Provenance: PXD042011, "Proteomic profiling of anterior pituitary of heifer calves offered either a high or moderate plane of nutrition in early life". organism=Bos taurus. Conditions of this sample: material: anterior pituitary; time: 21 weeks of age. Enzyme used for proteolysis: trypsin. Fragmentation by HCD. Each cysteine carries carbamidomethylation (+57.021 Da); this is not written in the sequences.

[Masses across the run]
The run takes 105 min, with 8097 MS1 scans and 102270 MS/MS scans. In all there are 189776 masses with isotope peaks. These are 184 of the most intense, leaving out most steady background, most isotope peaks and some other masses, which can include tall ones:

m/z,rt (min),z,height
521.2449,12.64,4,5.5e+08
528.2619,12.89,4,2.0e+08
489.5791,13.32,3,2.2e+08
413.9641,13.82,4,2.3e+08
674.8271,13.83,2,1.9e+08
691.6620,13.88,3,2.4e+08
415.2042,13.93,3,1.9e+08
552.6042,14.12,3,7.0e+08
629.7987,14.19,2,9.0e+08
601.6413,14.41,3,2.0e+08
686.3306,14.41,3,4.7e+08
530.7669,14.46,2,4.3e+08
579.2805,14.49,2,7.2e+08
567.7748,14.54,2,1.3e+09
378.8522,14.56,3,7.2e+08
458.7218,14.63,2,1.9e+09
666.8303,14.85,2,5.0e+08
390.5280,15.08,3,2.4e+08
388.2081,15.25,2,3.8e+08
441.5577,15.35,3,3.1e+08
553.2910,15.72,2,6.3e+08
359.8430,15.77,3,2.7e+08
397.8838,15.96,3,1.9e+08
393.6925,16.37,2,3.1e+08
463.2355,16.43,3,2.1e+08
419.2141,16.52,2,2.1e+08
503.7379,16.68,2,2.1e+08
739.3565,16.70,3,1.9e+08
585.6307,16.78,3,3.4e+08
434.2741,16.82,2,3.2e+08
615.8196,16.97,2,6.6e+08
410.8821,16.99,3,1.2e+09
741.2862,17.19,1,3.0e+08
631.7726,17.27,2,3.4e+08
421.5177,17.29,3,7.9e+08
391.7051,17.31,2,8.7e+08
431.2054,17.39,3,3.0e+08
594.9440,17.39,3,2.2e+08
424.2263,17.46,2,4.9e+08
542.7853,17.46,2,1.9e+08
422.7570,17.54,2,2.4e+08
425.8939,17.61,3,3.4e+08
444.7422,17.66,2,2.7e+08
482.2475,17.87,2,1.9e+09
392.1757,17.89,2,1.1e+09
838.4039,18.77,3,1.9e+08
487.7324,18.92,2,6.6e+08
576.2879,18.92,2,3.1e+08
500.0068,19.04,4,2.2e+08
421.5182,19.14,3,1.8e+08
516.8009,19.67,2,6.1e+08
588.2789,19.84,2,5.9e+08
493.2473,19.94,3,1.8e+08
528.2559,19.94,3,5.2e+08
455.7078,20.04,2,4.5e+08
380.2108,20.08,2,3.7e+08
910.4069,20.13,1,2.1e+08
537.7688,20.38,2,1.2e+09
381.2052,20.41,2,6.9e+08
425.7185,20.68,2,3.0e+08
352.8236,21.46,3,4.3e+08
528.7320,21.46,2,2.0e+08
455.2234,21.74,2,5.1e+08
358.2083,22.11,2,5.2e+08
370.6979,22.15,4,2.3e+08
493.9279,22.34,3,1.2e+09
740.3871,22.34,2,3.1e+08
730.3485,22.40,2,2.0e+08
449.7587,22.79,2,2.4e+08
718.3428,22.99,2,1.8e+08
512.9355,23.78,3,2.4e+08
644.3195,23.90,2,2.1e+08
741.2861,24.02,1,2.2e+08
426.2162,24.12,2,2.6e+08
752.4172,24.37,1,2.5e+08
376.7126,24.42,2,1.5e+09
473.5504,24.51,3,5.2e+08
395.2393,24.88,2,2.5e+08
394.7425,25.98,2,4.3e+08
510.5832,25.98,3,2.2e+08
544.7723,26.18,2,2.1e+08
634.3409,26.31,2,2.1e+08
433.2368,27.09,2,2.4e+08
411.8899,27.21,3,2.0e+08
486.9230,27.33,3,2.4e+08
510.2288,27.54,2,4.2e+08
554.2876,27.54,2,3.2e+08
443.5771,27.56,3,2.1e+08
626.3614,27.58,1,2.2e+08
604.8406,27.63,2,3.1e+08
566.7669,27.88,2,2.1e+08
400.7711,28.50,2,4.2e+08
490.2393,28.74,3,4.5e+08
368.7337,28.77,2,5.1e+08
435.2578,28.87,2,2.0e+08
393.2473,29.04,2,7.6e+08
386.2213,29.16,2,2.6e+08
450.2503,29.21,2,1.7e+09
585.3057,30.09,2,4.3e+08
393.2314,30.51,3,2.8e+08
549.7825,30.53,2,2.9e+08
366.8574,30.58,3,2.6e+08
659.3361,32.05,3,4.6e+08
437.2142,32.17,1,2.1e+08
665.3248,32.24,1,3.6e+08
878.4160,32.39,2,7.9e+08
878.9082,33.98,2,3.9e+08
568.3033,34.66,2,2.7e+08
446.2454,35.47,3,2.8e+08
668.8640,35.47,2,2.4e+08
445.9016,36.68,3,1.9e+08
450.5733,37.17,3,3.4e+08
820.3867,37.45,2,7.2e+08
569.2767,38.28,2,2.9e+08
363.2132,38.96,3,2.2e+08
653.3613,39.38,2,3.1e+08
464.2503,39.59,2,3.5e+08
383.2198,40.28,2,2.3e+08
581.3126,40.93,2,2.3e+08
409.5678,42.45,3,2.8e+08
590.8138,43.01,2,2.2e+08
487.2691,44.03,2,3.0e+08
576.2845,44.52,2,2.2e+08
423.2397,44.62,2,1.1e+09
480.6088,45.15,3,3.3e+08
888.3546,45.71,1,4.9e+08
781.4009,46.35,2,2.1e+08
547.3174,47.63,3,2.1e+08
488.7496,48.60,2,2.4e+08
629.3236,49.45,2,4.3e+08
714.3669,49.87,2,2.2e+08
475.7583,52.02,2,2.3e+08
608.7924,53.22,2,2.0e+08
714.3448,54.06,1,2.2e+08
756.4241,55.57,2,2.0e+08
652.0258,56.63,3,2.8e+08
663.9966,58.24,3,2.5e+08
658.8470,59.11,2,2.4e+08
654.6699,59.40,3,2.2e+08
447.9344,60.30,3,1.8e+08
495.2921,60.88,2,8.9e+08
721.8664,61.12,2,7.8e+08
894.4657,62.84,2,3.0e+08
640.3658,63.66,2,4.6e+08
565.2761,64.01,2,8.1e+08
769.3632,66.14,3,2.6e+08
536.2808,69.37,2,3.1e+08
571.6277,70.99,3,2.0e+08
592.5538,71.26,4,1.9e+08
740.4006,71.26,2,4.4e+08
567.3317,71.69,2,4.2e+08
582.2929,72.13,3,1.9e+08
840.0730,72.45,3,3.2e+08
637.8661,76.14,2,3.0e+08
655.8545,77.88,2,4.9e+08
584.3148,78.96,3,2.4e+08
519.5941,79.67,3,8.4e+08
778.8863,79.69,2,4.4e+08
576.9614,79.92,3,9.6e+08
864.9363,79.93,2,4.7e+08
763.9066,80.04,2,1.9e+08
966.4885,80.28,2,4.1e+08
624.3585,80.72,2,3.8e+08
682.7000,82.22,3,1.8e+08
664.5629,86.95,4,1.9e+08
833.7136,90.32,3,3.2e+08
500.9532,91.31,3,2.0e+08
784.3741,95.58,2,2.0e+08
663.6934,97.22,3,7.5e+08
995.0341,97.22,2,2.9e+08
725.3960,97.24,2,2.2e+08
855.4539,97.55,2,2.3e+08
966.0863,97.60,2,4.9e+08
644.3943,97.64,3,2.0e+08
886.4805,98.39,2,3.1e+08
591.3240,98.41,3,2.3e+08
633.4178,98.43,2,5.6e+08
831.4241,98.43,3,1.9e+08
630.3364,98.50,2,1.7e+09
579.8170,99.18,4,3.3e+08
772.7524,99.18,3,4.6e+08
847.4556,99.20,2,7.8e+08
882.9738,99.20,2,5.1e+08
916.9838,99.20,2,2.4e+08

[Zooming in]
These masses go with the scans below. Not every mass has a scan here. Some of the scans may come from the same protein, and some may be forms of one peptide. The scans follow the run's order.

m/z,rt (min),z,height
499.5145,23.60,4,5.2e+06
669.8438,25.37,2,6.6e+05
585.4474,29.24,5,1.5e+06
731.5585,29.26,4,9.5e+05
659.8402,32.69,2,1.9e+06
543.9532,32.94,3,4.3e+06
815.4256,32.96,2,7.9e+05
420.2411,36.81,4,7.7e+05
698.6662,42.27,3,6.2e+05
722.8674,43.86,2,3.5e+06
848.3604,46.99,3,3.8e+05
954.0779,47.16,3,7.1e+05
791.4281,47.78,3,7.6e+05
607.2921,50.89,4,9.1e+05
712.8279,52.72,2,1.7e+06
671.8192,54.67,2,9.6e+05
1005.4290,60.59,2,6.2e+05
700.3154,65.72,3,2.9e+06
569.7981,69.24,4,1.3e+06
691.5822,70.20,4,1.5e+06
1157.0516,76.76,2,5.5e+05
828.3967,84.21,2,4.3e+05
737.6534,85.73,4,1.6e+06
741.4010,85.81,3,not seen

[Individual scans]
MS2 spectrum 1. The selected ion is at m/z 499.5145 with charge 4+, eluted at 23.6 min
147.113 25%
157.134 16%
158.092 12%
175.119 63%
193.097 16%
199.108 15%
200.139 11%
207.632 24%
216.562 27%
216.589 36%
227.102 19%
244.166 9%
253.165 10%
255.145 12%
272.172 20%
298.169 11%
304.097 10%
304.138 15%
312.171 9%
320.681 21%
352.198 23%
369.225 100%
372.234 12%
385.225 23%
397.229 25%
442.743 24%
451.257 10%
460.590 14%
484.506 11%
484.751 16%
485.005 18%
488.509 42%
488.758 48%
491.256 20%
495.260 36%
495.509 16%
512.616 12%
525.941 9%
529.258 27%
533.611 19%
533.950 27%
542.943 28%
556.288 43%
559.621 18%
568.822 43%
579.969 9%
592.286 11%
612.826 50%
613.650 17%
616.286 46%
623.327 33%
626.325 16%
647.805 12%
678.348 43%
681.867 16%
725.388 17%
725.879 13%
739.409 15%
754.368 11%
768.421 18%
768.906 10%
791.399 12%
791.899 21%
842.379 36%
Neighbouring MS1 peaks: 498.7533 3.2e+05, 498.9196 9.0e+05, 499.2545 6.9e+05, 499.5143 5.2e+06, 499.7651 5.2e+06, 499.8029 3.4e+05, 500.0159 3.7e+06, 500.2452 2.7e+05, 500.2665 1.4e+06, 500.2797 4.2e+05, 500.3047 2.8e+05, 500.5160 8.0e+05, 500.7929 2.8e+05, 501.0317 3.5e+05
Peak identities: 175.119 y1 +R | 272.172 y2 +P | 369.225 y3 +P | 529.258 y4 +C | 616.286 y5 +S | 842.379 y7 +PE | 556.288 y9++ +LR | 612.826 y10++ +L | 678.348 y11++ +M | 791.399 y13++ +PE | 579.969 y14+++ +R | 207.632 b3++ +TRR | 320.681 b5++ +PE | 442.743 b7++ +ML | 385.225 b9+++ +LR | 460.590 b11+++ +PE | 542.943 b13+++ +SC | 158.092 y1-NH3 | 255.145 y2-NH3 | 352.198 y3-NH3 | 397.229 b3-NH3 | 623.327 b5-NH3 | 312.171 b5-NH3++ | 754.368 b6-NH3 | 568.822 b9-NH3++ | 681.867 b11-NH3++ | 725.388 b12-NH3++ | 495.260 prec-NH3++++ | 199.108 internal PE-CO | 227.102 internal PE | 495.509 prec-NH3++++ isotope | 791.899 y13++ isotope
Interpretation: TRRPEMLLRPESCPPR (0.99)

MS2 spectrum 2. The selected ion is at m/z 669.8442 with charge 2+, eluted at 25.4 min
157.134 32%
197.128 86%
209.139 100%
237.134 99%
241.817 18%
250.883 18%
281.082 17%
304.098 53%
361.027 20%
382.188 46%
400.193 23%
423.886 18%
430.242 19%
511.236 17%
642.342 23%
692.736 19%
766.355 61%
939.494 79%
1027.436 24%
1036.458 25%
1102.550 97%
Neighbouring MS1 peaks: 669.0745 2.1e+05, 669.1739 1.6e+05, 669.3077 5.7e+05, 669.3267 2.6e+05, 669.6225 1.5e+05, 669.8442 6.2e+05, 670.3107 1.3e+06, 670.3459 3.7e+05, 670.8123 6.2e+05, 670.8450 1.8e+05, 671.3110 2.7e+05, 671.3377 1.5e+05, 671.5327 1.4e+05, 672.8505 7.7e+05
Peak identities: 939.494 y8 | 1102.550 y9 +Y | 237.134 b2 +HV | 400.193 b3 +Y | 382.188 b3-H2O | 209.139 a2
Interpretation: HVYPAEPELQR (0.60)

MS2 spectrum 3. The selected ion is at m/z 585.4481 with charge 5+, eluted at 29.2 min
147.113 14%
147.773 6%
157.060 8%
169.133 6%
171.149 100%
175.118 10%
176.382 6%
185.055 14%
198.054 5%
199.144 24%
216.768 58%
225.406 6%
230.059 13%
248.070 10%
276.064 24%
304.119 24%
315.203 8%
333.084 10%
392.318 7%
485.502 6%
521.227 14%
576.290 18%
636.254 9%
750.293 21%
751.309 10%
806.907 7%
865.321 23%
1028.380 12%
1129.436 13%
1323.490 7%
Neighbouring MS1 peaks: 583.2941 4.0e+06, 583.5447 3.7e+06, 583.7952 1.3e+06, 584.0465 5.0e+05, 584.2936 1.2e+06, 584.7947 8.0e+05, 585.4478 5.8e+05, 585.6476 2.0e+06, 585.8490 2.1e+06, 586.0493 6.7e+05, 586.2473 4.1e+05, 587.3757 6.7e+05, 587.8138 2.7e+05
Peak identities: 175.118 y1 +R | 521.227 y3 +CW | 636.254 y4 +D | 750.293 y5 +N | 865.321 y6 +D | 1028.380 y7 +Y | 1129.436 y8 +T | 199.144 b2 +VV | 171.149 a2 | 248.070 internal CD-CO | 276.064 internal CD | 333.084 internal CDG
Interpretation: VVCDGAYRPVCAHDGHTYDNDCWR (0.90)

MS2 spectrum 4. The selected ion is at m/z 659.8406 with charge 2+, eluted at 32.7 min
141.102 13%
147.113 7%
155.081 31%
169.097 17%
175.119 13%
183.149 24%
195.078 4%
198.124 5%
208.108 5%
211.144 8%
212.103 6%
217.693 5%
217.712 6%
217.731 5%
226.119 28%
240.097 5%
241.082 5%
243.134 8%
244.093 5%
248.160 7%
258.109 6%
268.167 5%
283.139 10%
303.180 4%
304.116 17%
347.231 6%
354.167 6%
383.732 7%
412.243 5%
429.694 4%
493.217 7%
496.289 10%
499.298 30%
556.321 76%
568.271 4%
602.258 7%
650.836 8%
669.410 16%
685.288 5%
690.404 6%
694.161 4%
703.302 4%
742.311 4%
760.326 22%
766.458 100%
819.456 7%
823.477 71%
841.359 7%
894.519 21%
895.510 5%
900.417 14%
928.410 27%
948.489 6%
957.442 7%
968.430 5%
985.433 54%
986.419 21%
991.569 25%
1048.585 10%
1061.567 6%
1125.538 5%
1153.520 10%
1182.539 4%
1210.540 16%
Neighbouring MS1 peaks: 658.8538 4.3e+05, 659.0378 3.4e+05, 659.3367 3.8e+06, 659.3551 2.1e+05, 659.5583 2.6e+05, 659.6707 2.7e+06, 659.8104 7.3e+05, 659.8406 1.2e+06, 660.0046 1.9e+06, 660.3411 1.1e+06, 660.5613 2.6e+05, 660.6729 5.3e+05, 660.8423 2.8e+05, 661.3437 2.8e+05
Peak identities: 147.113 y1 +K | 248.160 y2 +T | 347.231 y3 +V | 690.404 y6 +TEI | 819.456 y7 +E | 948.489 y8 +E | 1061.567 y9 +L | 258.109 b2 +QE | 240.097 b2-H2O | 241.082 b2-NH3 | 354.167 b3-NH3 | 841.359 b7-H2O | 650.836 prec-H2O++
Interpretation: QELEETEIVTK (0.90)
Looks chimeric with: SGDRGETGPAGPAGPIGPVGAR (3+), giving 175.119 y1 | 303.180 y3 | 499.298 y5 | 556.321 y6 | 602.258 b6 | 669.410 y7 | 703.302 b7 | 760.326 b8 | 766.458 y8 | 823.477 y9 | 894.519 y10 | 928.410 b10 | 985.433 b11 | 991.569 y11 | 1048.585 y12 | 1153.520 b13 | 1210.540 b14

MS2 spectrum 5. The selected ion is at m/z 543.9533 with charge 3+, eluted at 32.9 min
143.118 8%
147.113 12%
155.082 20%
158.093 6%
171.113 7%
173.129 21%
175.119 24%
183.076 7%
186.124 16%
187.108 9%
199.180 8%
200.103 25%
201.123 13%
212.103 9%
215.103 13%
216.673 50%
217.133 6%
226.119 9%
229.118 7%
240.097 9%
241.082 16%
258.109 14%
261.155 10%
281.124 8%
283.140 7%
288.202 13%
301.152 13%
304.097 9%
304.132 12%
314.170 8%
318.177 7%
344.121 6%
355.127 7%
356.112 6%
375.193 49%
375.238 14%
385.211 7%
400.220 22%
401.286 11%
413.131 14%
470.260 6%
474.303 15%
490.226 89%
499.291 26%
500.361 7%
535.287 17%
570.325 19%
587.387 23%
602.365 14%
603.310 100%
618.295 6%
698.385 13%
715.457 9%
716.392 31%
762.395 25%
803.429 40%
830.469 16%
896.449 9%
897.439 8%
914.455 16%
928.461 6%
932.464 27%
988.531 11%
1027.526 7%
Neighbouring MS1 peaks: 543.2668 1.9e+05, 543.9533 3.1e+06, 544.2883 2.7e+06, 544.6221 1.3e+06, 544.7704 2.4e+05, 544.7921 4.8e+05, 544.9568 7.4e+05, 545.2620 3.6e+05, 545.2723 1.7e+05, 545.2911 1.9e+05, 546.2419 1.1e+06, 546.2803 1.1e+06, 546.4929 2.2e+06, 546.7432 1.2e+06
Peak identities: 147.113 y1 +K | 261.155 y2 +N | 318.177 y3 +G | 375.193 y4 +G | 490.226 y5 +D | 603.310 y6 +L | 716.392 y7 +L | 803.429 y8 +S | 932.464 y9 +E | 186.124 b2 +GK | 301.152 b3 +D | 400.220 b4 +V | 499.291 b5 +V | 570.325 b6 +A | 698.385 b7 +Q | 914.455 b9 +ES | 1027.526 b10 +L | 283.140 b3-H2O | 896.449 b9-H2O | 897.439 b9-NH3 | 143.118 internal VA-CO | 171.113 internal VA | 173.129 internal SL-CO | 187.108 internal DV-CO | 200.103 internal AQ | 201.123 internal SL | 215.103 internal DV | 229.118 internal LD | 240.097 internal QE-H2O | 258.109 internal QE | 314.170 internal DVV | 344.121 internal DGGN | 385.211 internal DVVA
Interpretation: GKDVVAQESLLDGGNK (0.99)

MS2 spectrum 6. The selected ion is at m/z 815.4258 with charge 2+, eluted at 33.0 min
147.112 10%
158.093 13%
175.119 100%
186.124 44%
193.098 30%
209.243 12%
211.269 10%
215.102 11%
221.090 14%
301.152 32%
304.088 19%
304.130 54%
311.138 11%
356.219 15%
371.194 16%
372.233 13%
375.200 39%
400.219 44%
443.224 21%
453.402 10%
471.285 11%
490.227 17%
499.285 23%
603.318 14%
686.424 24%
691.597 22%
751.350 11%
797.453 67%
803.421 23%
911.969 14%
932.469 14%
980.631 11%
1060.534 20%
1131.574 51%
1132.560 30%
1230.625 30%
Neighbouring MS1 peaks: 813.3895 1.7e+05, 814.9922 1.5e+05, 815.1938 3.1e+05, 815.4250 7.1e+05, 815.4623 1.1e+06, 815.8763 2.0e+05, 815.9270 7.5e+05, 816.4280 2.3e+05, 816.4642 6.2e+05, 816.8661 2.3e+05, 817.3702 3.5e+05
Same neutral mass as scan 5, at another charge and at about the same time. Recurring here: scan 5's b4, b5, y1, y4, y5, y6, y8 and y9.
Peak identities: 147.112 y1 +K | 375.200 y4 +GGN | 490.227 y5 +D | 603.318 y6 +L | 803.421 y8 +SL | 932.469 y9 +E | 1060.534 y10 +Q | 1131.574 y11 +A | 1230.625 y12 +V | 186.124 b2 +GK | 301.152 b3 +D | 400.219 b4 +V | 499.285 b5 +V | 215.102 internal DV
Interpretation: GKDVVAQESLLDGGNK (0.99)

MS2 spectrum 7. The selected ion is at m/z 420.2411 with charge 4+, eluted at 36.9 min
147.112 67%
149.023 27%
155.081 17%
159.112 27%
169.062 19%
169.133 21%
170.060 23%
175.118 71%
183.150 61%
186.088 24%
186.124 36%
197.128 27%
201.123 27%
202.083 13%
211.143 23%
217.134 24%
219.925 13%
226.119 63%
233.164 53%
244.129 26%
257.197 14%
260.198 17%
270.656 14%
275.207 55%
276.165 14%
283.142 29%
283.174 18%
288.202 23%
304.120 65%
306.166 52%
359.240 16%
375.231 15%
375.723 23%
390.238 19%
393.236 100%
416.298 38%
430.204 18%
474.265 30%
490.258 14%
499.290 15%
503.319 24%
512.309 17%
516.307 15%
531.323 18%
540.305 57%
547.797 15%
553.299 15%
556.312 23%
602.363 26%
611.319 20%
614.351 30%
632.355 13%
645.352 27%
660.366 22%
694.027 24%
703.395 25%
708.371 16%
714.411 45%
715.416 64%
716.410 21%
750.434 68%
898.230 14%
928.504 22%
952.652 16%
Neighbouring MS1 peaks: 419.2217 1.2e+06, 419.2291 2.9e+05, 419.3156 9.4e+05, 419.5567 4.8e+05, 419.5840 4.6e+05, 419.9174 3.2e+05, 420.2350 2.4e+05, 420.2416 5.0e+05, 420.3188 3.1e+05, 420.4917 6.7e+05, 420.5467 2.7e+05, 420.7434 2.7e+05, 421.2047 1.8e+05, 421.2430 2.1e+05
Peak identities: 147.112 y1 +K | 275.207 y2 +K | 390.238 y3 +D | 503.319 y4 +I | 632.355 y5 +E | 703.395 y6 +A | 928.504 y8 +PQ | 393.236 b3 +RVH | 540.305 b4 +F | 270.656 b4++ | 750.434 b6 +PI | 375.723 b6++ | 283.174 b7+++ +P | 257.197 y2-H2O | 614.351 y5-H2O | 375.231 b3-H2O | 512.309 a4
Interpretation: RVHFPIPQAEIDKK (0.99)
Looks chimeric with: FPGQLNADLRK (3+), giving 416.298 y3 | 430.204 b4 | 531.323 y4 | 602.363 y5

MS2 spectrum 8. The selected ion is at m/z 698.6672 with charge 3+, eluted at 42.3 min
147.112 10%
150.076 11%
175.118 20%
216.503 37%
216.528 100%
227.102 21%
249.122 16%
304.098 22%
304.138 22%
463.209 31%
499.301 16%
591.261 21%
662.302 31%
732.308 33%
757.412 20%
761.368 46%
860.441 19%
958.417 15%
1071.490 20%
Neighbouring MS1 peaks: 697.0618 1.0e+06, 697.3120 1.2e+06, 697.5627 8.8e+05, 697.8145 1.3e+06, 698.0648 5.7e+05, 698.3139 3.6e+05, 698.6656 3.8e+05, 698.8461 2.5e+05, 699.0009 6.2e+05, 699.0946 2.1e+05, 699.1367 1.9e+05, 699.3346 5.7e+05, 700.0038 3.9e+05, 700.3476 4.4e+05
Peak identities: 175.118 y1 +R | 463.209 y4 +GAC | 591.261 y5 +Q | 662.302 y6 +A | 761.368 y7 +V | 860.441 y8 +V | 732.308 b6 | 958.417 b8 +PE | 1071.490 b9 +L | 227.102 internal PE
Interpretation: ARCESQPELYVVAQGACR (0.99)

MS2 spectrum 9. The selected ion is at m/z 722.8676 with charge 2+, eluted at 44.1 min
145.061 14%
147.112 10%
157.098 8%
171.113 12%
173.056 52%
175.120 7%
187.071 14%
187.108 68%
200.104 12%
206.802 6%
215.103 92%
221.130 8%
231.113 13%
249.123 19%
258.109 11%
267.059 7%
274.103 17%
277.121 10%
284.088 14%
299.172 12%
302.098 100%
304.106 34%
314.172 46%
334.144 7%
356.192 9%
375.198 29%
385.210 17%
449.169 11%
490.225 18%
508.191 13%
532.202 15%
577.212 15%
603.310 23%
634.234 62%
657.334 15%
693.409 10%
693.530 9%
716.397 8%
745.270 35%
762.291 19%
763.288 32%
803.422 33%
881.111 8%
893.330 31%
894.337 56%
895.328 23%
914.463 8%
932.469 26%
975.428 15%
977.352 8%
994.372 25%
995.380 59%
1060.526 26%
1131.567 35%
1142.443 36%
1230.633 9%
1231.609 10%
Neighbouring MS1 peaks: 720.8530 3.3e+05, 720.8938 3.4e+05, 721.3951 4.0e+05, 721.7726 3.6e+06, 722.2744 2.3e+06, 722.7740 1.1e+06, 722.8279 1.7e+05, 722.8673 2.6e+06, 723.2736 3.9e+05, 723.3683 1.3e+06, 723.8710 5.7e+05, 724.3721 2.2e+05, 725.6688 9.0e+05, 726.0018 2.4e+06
Relative to scan 6, the neutral mass is about 185.12 Da lighter. Shared peaks include scan 6's y4, y5, y6, y8, y9, y10, y11 and y12. Shifted by that mass: that scan's b4 to 215.103 (b2 here), b5 to 314.172 (b3 here).
Peak identities: 147.112 y1 +K | 375.198 y4 +GGN | 490.225 y5 +D | 603.310 y6 +L | 716.397 y7 +L | 803.422 y8 +S | 932.469 y9 +E | 1060.526 y10 +Q | 1131.567 y11 +A | 1230.633 y12 +V | 215.103 b2 +DV | 314.172 b3 +V | 385.210 b4 +A | 914.463 y9-H2O | 187.108 a2 | 299.172 internal VAQ
Interpretation: DVVAQESLLDGGNK (0.99)

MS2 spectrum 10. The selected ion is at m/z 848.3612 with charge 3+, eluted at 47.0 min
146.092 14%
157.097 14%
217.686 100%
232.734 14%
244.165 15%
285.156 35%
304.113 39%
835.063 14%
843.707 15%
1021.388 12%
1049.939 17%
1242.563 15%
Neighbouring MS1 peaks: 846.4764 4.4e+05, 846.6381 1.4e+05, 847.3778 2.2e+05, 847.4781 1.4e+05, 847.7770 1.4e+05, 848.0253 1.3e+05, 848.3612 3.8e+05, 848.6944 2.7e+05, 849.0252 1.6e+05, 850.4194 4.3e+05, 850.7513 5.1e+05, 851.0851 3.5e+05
Peak identities: 244.165 y2 +PK | 1021.388 y9 | 157.097 b2 +GV | 285.156 b3 +Q
Interpretation: GVQCPFGAMCAVKN[Deamidated]GEAECACPK picked at isotope +1 (0.60)

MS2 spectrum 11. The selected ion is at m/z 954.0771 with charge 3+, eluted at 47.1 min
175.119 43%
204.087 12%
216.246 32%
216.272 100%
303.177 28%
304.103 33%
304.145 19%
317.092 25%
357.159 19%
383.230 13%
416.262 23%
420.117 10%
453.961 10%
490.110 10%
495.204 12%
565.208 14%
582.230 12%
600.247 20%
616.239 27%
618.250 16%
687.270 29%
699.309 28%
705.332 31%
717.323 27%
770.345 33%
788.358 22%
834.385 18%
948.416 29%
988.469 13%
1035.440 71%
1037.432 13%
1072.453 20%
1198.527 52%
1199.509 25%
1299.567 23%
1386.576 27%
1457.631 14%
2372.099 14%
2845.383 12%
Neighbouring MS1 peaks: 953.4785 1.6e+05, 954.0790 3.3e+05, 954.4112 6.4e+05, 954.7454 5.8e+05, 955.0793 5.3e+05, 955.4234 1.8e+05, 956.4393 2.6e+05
Peak identities: 175.119 y1 +R | 303.177 y2 +Q | 416.262 y3 +L | 705.332 y5 +CE | 834.385 y6 +E | 948.416 y7 +N | 1035.440 y8 +S | 1198.527 y9 +Y | 1299.567 y10 +T | 1386.576 y11 +S | 1457.631 y12 +A | 1072.453 y19++ | 618.250 b6 | 717.323 b7 +V | 788.358 b8 +A | 317.092 b3-H2O | 600.247 b6-H2O | 699.309 b7-H2O | 770.345 b8-H2O | 357.159 internal PVC | 383.230 internal PSVV | 420.117 internal CGSD | 616.239 internal PVCGSD
Interpretation: SSCPSVVAPVCGSDASTYSNECELQR (0.99)

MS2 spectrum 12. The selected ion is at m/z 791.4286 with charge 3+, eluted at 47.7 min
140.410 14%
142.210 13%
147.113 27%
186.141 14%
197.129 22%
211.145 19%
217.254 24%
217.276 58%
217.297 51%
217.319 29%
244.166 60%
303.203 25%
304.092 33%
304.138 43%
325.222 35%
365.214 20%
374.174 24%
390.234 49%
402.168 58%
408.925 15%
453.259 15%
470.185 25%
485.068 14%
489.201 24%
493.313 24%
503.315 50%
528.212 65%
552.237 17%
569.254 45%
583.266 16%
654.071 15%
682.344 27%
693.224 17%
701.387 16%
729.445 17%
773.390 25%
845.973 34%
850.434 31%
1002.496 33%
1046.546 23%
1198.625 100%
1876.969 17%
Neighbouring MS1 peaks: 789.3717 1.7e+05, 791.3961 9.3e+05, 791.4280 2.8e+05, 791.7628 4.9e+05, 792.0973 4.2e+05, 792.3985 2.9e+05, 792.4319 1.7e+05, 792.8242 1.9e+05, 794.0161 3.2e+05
Peak identities: 147.113 y1 +K | 244.166 y2 +P | 701.387 y7 | 1002.496 y10 +TEA | 1198.625 y12 +PV | 845.973 y17++ | 211.145 b2 +IP | 583.266 b5 +ENE | 682.344 b6 +V | 850.434 b8 +PA | 1046.546 b10 +PV | 325.222 internal PVK | 470.185 internal PENE | 493.313 internal PAPVK | 569.254 internal PENEV
Interpretation: IPENEVPAPVKPVTEAASTPTPK (0.90)

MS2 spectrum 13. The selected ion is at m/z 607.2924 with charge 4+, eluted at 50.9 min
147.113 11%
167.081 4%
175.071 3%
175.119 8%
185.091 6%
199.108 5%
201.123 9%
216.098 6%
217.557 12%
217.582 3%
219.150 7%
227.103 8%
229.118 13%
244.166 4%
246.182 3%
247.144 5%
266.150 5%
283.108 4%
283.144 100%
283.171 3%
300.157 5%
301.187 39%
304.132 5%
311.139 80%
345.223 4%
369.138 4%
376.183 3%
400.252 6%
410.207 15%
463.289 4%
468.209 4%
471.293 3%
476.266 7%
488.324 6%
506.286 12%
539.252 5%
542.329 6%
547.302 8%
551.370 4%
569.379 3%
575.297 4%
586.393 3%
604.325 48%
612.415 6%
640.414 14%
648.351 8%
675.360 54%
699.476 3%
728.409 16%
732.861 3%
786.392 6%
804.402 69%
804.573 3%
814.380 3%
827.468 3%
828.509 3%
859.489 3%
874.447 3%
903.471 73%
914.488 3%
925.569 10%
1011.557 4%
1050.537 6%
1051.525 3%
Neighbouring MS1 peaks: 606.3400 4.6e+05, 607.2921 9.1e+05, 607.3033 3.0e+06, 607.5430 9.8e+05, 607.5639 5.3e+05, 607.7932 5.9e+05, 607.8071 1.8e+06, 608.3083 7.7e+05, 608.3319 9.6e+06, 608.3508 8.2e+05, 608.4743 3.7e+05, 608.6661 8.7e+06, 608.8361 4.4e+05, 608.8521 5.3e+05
Peak identities: 147.113 y1 +K | 244.166 y2 +P | 575.297 y10++ | 488.324 b4 | 648.351 b5 +C | 874.447 b7 +PE | 471.293 b4-NH3
Interpretation: KFVLCPECENPETDLHVNPK (0.90)
Looks chimeric with: DSPSVWAAVPGK (2+), giving 301.187 y3 | 400.252 y4 | 542.329 y6 | 728.409 y7 | 1011.557 y10

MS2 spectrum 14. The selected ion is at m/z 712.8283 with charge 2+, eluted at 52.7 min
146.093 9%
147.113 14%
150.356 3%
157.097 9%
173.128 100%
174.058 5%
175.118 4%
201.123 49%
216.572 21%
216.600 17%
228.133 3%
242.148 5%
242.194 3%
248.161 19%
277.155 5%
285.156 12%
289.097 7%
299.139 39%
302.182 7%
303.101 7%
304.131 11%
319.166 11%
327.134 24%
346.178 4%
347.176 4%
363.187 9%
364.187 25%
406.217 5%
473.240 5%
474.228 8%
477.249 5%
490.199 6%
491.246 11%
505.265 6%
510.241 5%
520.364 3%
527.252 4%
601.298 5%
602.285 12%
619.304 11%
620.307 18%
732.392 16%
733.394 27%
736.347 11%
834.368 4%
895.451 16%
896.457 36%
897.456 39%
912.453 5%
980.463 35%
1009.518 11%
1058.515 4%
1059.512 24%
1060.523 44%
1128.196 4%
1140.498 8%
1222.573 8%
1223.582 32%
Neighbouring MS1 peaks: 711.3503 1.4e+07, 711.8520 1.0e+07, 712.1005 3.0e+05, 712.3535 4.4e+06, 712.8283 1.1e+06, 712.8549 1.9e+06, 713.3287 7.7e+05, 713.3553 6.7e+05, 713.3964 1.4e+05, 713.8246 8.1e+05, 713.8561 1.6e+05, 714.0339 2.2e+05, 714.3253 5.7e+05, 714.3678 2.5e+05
Peak identities: 147.113 y1 +K | 477.249 y4 +CAV | 736.347 y7 +GAM | 980.463 y9 +PF | 1140.498 y10 +C | 157.097 b2 +GV | 285.156 b3 +Q
Interpretation: GVQCPFGAMCAVK (0.90)

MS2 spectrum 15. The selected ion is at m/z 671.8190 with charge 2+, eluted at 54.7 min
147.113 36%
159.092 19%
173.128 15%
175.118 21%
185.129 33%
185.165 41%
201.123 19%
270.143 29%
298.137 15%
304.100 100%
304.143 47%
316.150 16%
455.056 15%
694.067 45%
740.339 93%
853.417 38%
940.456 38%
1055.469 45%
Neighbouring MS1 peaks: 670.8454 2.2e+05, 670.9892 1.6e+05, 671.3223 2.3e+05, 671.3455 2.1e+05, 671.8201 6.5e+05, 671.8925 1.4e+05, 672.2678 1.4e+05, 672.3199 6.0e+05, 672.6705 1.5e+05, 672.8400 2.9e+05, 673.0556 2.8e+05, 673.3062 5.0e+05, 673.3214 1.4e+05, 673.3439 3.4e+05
Peak identities: no ion series assigned
Interpretation: unidentified

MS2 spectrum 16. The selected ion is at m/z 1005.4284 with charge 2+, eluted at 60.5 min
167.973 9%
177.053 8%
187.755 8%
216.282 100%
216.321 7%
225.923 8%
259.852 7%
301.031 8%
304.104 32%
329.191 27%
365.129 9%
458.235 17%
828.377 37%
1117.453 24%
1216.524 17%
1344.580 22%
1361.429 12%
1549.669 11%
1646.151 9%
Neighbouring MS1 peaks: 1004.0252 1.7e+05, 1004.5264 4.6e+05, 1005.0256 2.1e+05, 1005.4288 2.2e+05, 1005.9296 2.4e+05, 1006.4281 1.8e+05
Peak identities: 329.191 y3 +PGR | 458.235 y4 +E | 828.377 y8 | 1117.453 y10 +CE | 1216.524 y11 +V | 1344.580 y13 +GA | 365.129 internal CGF
Interpretation: GMLCGFGAVCEPSADEPGR (0.90)

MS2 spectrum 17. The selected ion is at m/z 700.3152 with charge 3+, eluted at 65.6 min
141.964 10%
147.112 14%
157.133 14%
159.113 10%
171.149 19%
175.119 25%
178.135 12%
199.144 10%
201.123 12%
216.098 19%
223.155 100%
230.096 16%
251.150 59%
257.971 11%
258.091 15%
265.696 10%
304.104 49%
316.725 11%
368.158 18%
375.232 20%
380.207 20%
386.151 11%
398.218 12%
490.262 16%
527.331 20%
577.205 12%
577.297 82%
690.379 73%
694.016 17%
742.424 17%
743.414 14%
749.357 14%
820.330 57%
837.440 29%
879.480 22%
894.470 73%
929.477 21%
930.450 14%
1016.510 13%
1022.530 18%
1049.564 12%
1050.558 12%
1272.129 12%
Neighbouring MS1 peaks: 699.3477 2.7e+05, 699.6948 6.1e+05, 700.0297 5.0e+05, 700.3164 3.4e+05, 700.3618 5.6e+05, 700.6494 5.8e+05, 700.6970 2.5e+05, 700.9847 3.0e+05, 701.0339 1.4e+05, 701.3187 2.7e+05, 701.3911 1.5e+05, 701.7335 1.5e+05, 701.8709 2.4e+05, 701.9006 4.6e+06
Peak identities: 175.119 y1 +R | 375.232 y3 +LS | 490.262 y4 +D | 577.297 y5 +S | 690.379 y6 +L | 837.440 y7 +F | 894.470 y8 +G | 1022.530 y9 +Q | 820.330 b7 | 216.098 b4-NH3++ | 386.151 internal PCQ
Interpretation: KFDGPCDPCQGFLSDLSR (0.99)
Looks chimeric with: HIFYGMIADGIHTNPAALR (3+), giving 251.150 b2 | 398.218 b3 | 527.331 y5 | 742.424 y7 | 879.480 y8

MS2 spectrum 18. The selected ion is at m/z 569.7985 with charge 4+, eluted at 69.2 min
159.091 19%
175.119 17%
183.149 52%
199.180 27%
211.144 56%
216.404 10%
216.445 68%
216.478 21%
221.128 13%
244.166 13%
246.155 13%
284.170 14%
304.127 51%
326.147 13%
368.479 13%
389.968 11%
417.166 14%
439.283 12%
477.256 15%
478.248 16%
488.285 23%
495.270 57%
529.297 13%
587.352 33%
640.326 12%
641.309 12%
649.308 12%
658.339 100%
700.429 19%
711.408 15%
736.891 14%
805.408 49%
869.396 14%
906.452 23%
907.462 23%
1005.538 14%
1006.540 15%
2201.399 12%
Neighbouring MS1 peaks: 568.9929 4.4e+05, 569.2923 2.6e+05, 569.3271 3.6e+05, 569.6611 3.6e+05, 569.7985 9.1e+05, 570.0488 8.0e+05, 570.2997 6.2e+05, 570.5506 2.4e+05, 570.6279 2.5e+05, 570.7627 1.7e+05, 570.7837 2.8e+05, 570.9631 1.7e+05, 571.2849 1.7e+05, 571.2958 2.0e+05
Peak identities: 284.170 y2 +HK | 495.270 y4 +PN | 906.452 y7 +TFY | 529.297 b5 | 658.339 b6 +E | 805.408 b7 +F | 477.256 y4-H2O | 478.248 y4-NH3 | 640.326 b6-H2O | 641.309 b6-NH3 | 907.462 y7 isotope
Interpretation: KLGTEEFPLINQTFYPNHK (0.90)
Looks chimeric with: LLAEHEVNVLVLEAR (3+), giving 175.119 y1 | 246.155 y2 | 488.285 y4 | 587.352 y5 | 700.429 y6 | 1005.538 b9

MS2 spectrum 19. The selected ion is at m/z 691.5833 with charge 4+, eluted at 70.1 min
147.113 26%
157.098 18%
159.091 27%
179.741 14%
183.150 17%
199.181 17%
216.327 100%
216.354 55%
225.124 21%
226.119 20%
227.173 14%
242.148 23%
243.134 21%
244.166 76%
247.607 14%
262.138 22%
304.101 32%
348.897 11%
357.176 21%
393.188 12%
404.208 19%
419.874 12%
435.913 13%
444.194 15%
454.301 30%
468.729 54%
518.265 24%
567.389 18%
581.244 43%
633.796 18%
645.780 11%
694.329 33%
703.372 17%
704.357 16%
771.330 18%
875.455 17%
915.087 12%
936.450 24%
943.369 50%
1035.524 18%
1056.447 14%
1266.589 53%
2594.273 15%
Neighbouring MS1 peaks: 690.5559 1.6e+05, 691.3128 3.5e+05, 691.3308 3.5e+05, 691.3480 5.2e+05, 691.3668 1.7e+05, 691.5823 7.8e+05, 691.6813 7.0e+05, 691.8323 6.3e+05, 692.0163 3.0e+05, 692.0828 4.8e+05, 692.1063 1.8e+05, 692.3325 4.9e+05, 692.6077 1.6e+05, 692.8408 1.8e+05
Peak identities: 147.113 y1 +K | 262.138 y2 +D | 771.330 y6 | 943.369 y8 +GD | 1056.447 y9 +I | 1266.589 y11 +PL | 633.796 y11++ | 581.244 b5 | 694.329 b6 +I | 404.208 b7++ +I | 936.450 b8 +E | 468.729 b8++ | 1035.524 b9 +V | 518.265 b9++
Interpretation: DGRDHIIEVVGSSMPLIGDHQDEDK picked at isotope +1 (0.80); alternatively DGRDHIIQ[Deamidated]VVGSSMPLIGDHQDEDK picked at isotope +1 (0.10)

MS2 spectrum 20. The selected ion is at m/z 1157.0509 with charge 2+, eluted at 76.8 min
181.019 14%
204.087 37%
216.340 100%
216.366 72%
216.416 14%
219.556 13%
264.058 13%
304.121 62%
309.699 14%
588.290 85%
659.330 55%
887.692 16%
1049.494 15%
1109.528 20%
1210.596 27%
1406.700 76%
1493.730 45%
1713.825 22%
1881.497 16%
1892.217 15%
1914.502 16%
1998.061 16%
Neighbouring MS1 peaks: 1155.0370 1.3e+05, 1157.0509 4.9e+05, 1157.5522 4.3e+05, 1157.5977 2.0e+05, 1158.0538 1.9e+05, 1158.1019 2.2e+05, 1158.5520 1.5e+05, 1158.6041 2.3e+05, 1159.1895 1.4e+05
Peak identities: 588.290 y5 | 659.330 y6 +A | 1109.528 y10 | 1210.596 y11 +T | 1406.700 y13 +PV | 1493.730 y14 +S | 1713.825 y16 +GY
Interpretation: WALDNGYSPVTSYTVAPMANR (0.90)

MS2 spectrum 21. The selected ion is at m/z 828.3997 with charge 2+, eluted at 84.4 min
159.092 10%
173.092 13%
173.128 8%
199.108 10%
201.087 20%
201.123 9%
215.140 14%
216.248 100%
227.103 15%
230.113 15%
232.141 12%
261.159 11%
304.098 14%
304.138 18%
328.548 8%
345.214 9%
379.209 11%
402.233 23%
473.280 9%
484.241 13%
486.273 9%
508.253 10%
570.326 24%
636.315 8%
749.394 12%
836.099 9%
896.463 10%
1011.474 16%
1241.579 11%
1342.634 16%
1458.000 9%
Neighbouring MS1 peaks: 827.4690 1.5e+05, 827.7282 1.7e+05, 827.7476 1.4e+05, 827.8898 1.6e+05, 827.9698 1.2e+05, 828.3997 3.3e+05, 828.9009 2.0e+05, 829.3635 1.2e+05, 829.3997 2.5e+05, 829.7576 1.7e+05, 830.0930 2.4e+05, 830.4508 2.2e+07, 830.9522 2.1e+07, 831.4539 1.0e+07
Peak identities: 232.141 y2 +GR | 379.209 y3 +F | 508.253 y4 +E | 636.315 y5 +Q | 749.394 y6 +L | 896.463 y7 +F | 1241.579 y10 +TED | 1342.634 y11 +T | 201.087 b2 +AE | 173.092 a2
Interpretation: AEITTEDFLQEFGR (0.99)

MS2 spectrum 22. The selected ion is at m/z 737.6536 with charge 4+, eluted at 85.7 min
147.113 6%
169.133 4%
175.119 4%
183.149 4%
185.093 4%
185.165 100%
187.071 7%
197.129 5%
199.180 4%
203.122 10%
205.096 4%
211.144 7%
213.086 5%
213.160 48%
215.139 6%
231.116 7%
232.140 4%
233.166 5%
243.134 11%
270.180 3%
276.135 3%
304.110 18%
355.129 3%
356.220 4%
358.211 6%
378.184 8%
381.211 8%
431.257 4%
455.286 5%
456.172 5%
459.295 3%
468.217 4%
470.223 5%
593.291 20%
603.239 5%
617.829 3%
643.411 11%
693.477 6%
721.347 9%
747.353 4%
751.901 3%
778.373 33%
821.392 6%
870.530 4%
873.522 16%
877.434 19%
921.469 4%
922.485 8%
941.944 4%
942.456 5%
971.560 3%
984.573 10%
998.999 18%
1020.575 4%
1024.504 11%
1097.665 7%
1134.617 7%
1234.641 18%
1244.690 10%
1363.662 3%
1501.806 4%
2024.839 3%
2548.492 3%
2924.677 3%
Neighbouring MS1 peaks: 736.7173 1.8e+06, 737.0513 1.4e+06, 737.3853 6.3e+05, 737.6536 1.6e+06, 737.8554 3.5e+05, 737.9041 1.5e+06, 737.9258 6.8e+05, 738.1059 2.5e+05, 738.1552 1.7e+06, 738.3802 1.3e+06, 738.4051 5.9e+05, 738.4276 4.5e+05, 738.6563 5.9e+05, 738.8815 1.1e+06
Peak identities: 147.113 y1 +K | 381.211 y3 +FS | 593.291 y5 +PD | 721.347 y7 +GA | 778.373 y8 +G | 877.434 y9 +V | 1024.504 y10 +F | 1234.641 y12 +PL | 617.829 y12++ | 1363.662 y13 +E | 213.160 b2 +VL | 270.180 b3 +G | 185.165 a2 | 169.133 internal PV-CO | 183.149 internal PL-CO | 185.093 internal SP | 187.071 internal GE | 197.129 internal PV | 211.144 internal PL | 213.086 internal PD | 358.211 internal PLF
Interpretation: VLGESPVPHTVLNLKEPLFVGGAPDFSK (0.90)

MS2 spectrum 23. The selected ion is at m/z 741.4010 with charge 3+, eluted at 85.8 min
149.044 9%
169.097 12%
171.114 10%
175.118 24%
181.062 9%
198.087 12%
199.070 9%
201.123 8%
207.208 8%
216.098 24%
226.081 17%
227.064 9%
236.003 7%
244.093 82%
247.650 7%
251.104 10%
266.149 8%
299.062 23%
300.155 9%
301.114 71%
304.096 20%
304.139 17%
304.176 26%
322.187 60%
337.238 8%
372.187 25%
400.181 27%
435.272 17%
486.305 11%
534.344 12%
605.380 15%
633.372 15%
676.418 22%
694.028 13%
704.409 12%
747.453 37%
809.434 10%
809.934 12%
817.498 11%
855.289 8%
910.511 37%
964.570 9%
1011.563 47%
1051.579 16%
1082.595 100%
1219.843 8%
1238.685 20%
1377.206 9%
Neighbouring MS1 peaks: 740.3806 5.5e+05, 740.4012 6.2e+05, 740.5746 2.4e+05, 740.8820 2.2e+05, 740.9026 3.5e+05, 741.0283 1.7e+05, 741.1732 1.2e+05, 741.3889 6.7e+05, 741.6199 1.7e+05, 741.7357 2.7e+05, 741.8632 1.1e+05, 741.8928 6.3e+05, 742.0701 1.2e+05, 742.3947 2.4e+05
Peak identities: 175.118 y1 +R | 486.305 y4 +PTL | 633.372 y5 +F | 704.409 y6 +A | 817.498 y7 +L | 964.570 y8 +F | 1051.579 y9 +S | 809.434 y15++ | 322.187 b3 +ALH | 304.176 b3-H2O | 809.934 y15++ isotope
Interpretation: ALHPSVPAFGGHSFLAFPTLR (0.90)

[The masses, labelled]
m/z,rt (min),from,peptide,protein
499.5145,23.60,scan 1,TRRPEMLLRPESCPPR,AGRN
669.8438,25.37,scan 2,HVYPAEPELQR (uncertain),"Acyl-CoA dehydrogenase family member 10 (A0AAA9TJ26), if the peptide is right"
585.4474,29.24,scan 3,VVCDGAYRPVCAHDGHTYDNDCWR,AGRN
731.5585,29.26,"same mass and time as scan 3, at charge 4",VVCDGAYRPVCAHDGHTYDNDCWR,AGRN
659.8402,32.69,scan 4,QELEETEIVTK,L-caldesmon (Q8HYY3)
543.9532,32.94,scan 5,GKDVVAQESLLDGGNK,AGRN
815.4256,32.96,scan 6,GKDVVAQESLLDGGNK,AGRN
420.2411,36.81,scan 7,RVHFPIPQAEIDKK,TGFBR3
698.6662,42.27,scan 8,ARCESQPELYVVAQGACR,AGRN
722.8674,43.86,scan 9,DVVAQESLLDGGNK,AGRN
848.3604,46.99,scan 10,GVQCPFGAMCAVKN[Deamidated]GEAECACPK picked at isotope +1 (uncertain),"AGRN, if the peptide is right"
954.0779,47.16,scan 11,SSCPSVVAPVCGSDASTYSNECELQR,AGRN
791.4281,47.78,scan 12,IPENEVPAPVKPVTEAASTPTPK,ITSN1
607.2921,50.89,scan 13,KFVLCPECENPETDLHVNPK,EIF5
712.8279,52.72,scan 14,GVQCPFGAMCAVK,AGRN
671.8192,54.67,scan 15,no label,-
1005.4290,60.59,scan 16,GMLCGFGAVCEPSADEPGR,AGRN
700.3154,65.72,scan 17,KFDGPCDPCQGFLSDLSR,AGRN
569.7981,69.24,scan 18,KLGTEEFPLINQTFYPNHK,SYN1
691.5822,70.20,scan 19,DGRDHIIEVVGSSMPLIGDHQDEDK picked at isotope +1 (uncertain),-
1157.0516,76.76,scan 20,WALDNGYSPVTSYTVAPMANR,TGFBR3
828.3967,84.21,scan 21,AEITTEDFLQEFGR,Acyl-CoA dehydrogenase family member 10 (A0AAA9TJ26)
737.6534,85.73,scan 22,VLGESPVPHTVLNLKEPLFVGGAPDFSK,AGRN
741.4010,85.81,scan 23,ALHPSVPAFGGHSFLAFPTLR,AGRN

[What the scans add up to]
- Scans 1, 3, 5, 6, 8, 9, 11, 14, 16, 17, 22 and 23: 11 peptides of Agrin (AGRN, A0A3Q1LTY7). These scans cover residues 78-93, 176-194, 202-227, 314-331, 339-354, 421-444, 472-484, 736-753, 1392-1412 and 1769-1796 of its 2068 residues. Scan 10 may belong here too.
- Scans 7 and 20: 2 peptides of Transforming growth factor beta receptor type 3 (TGFBR3, E1B9H5). These scans cover residues 339-359 and 680-693 of its 856 residues.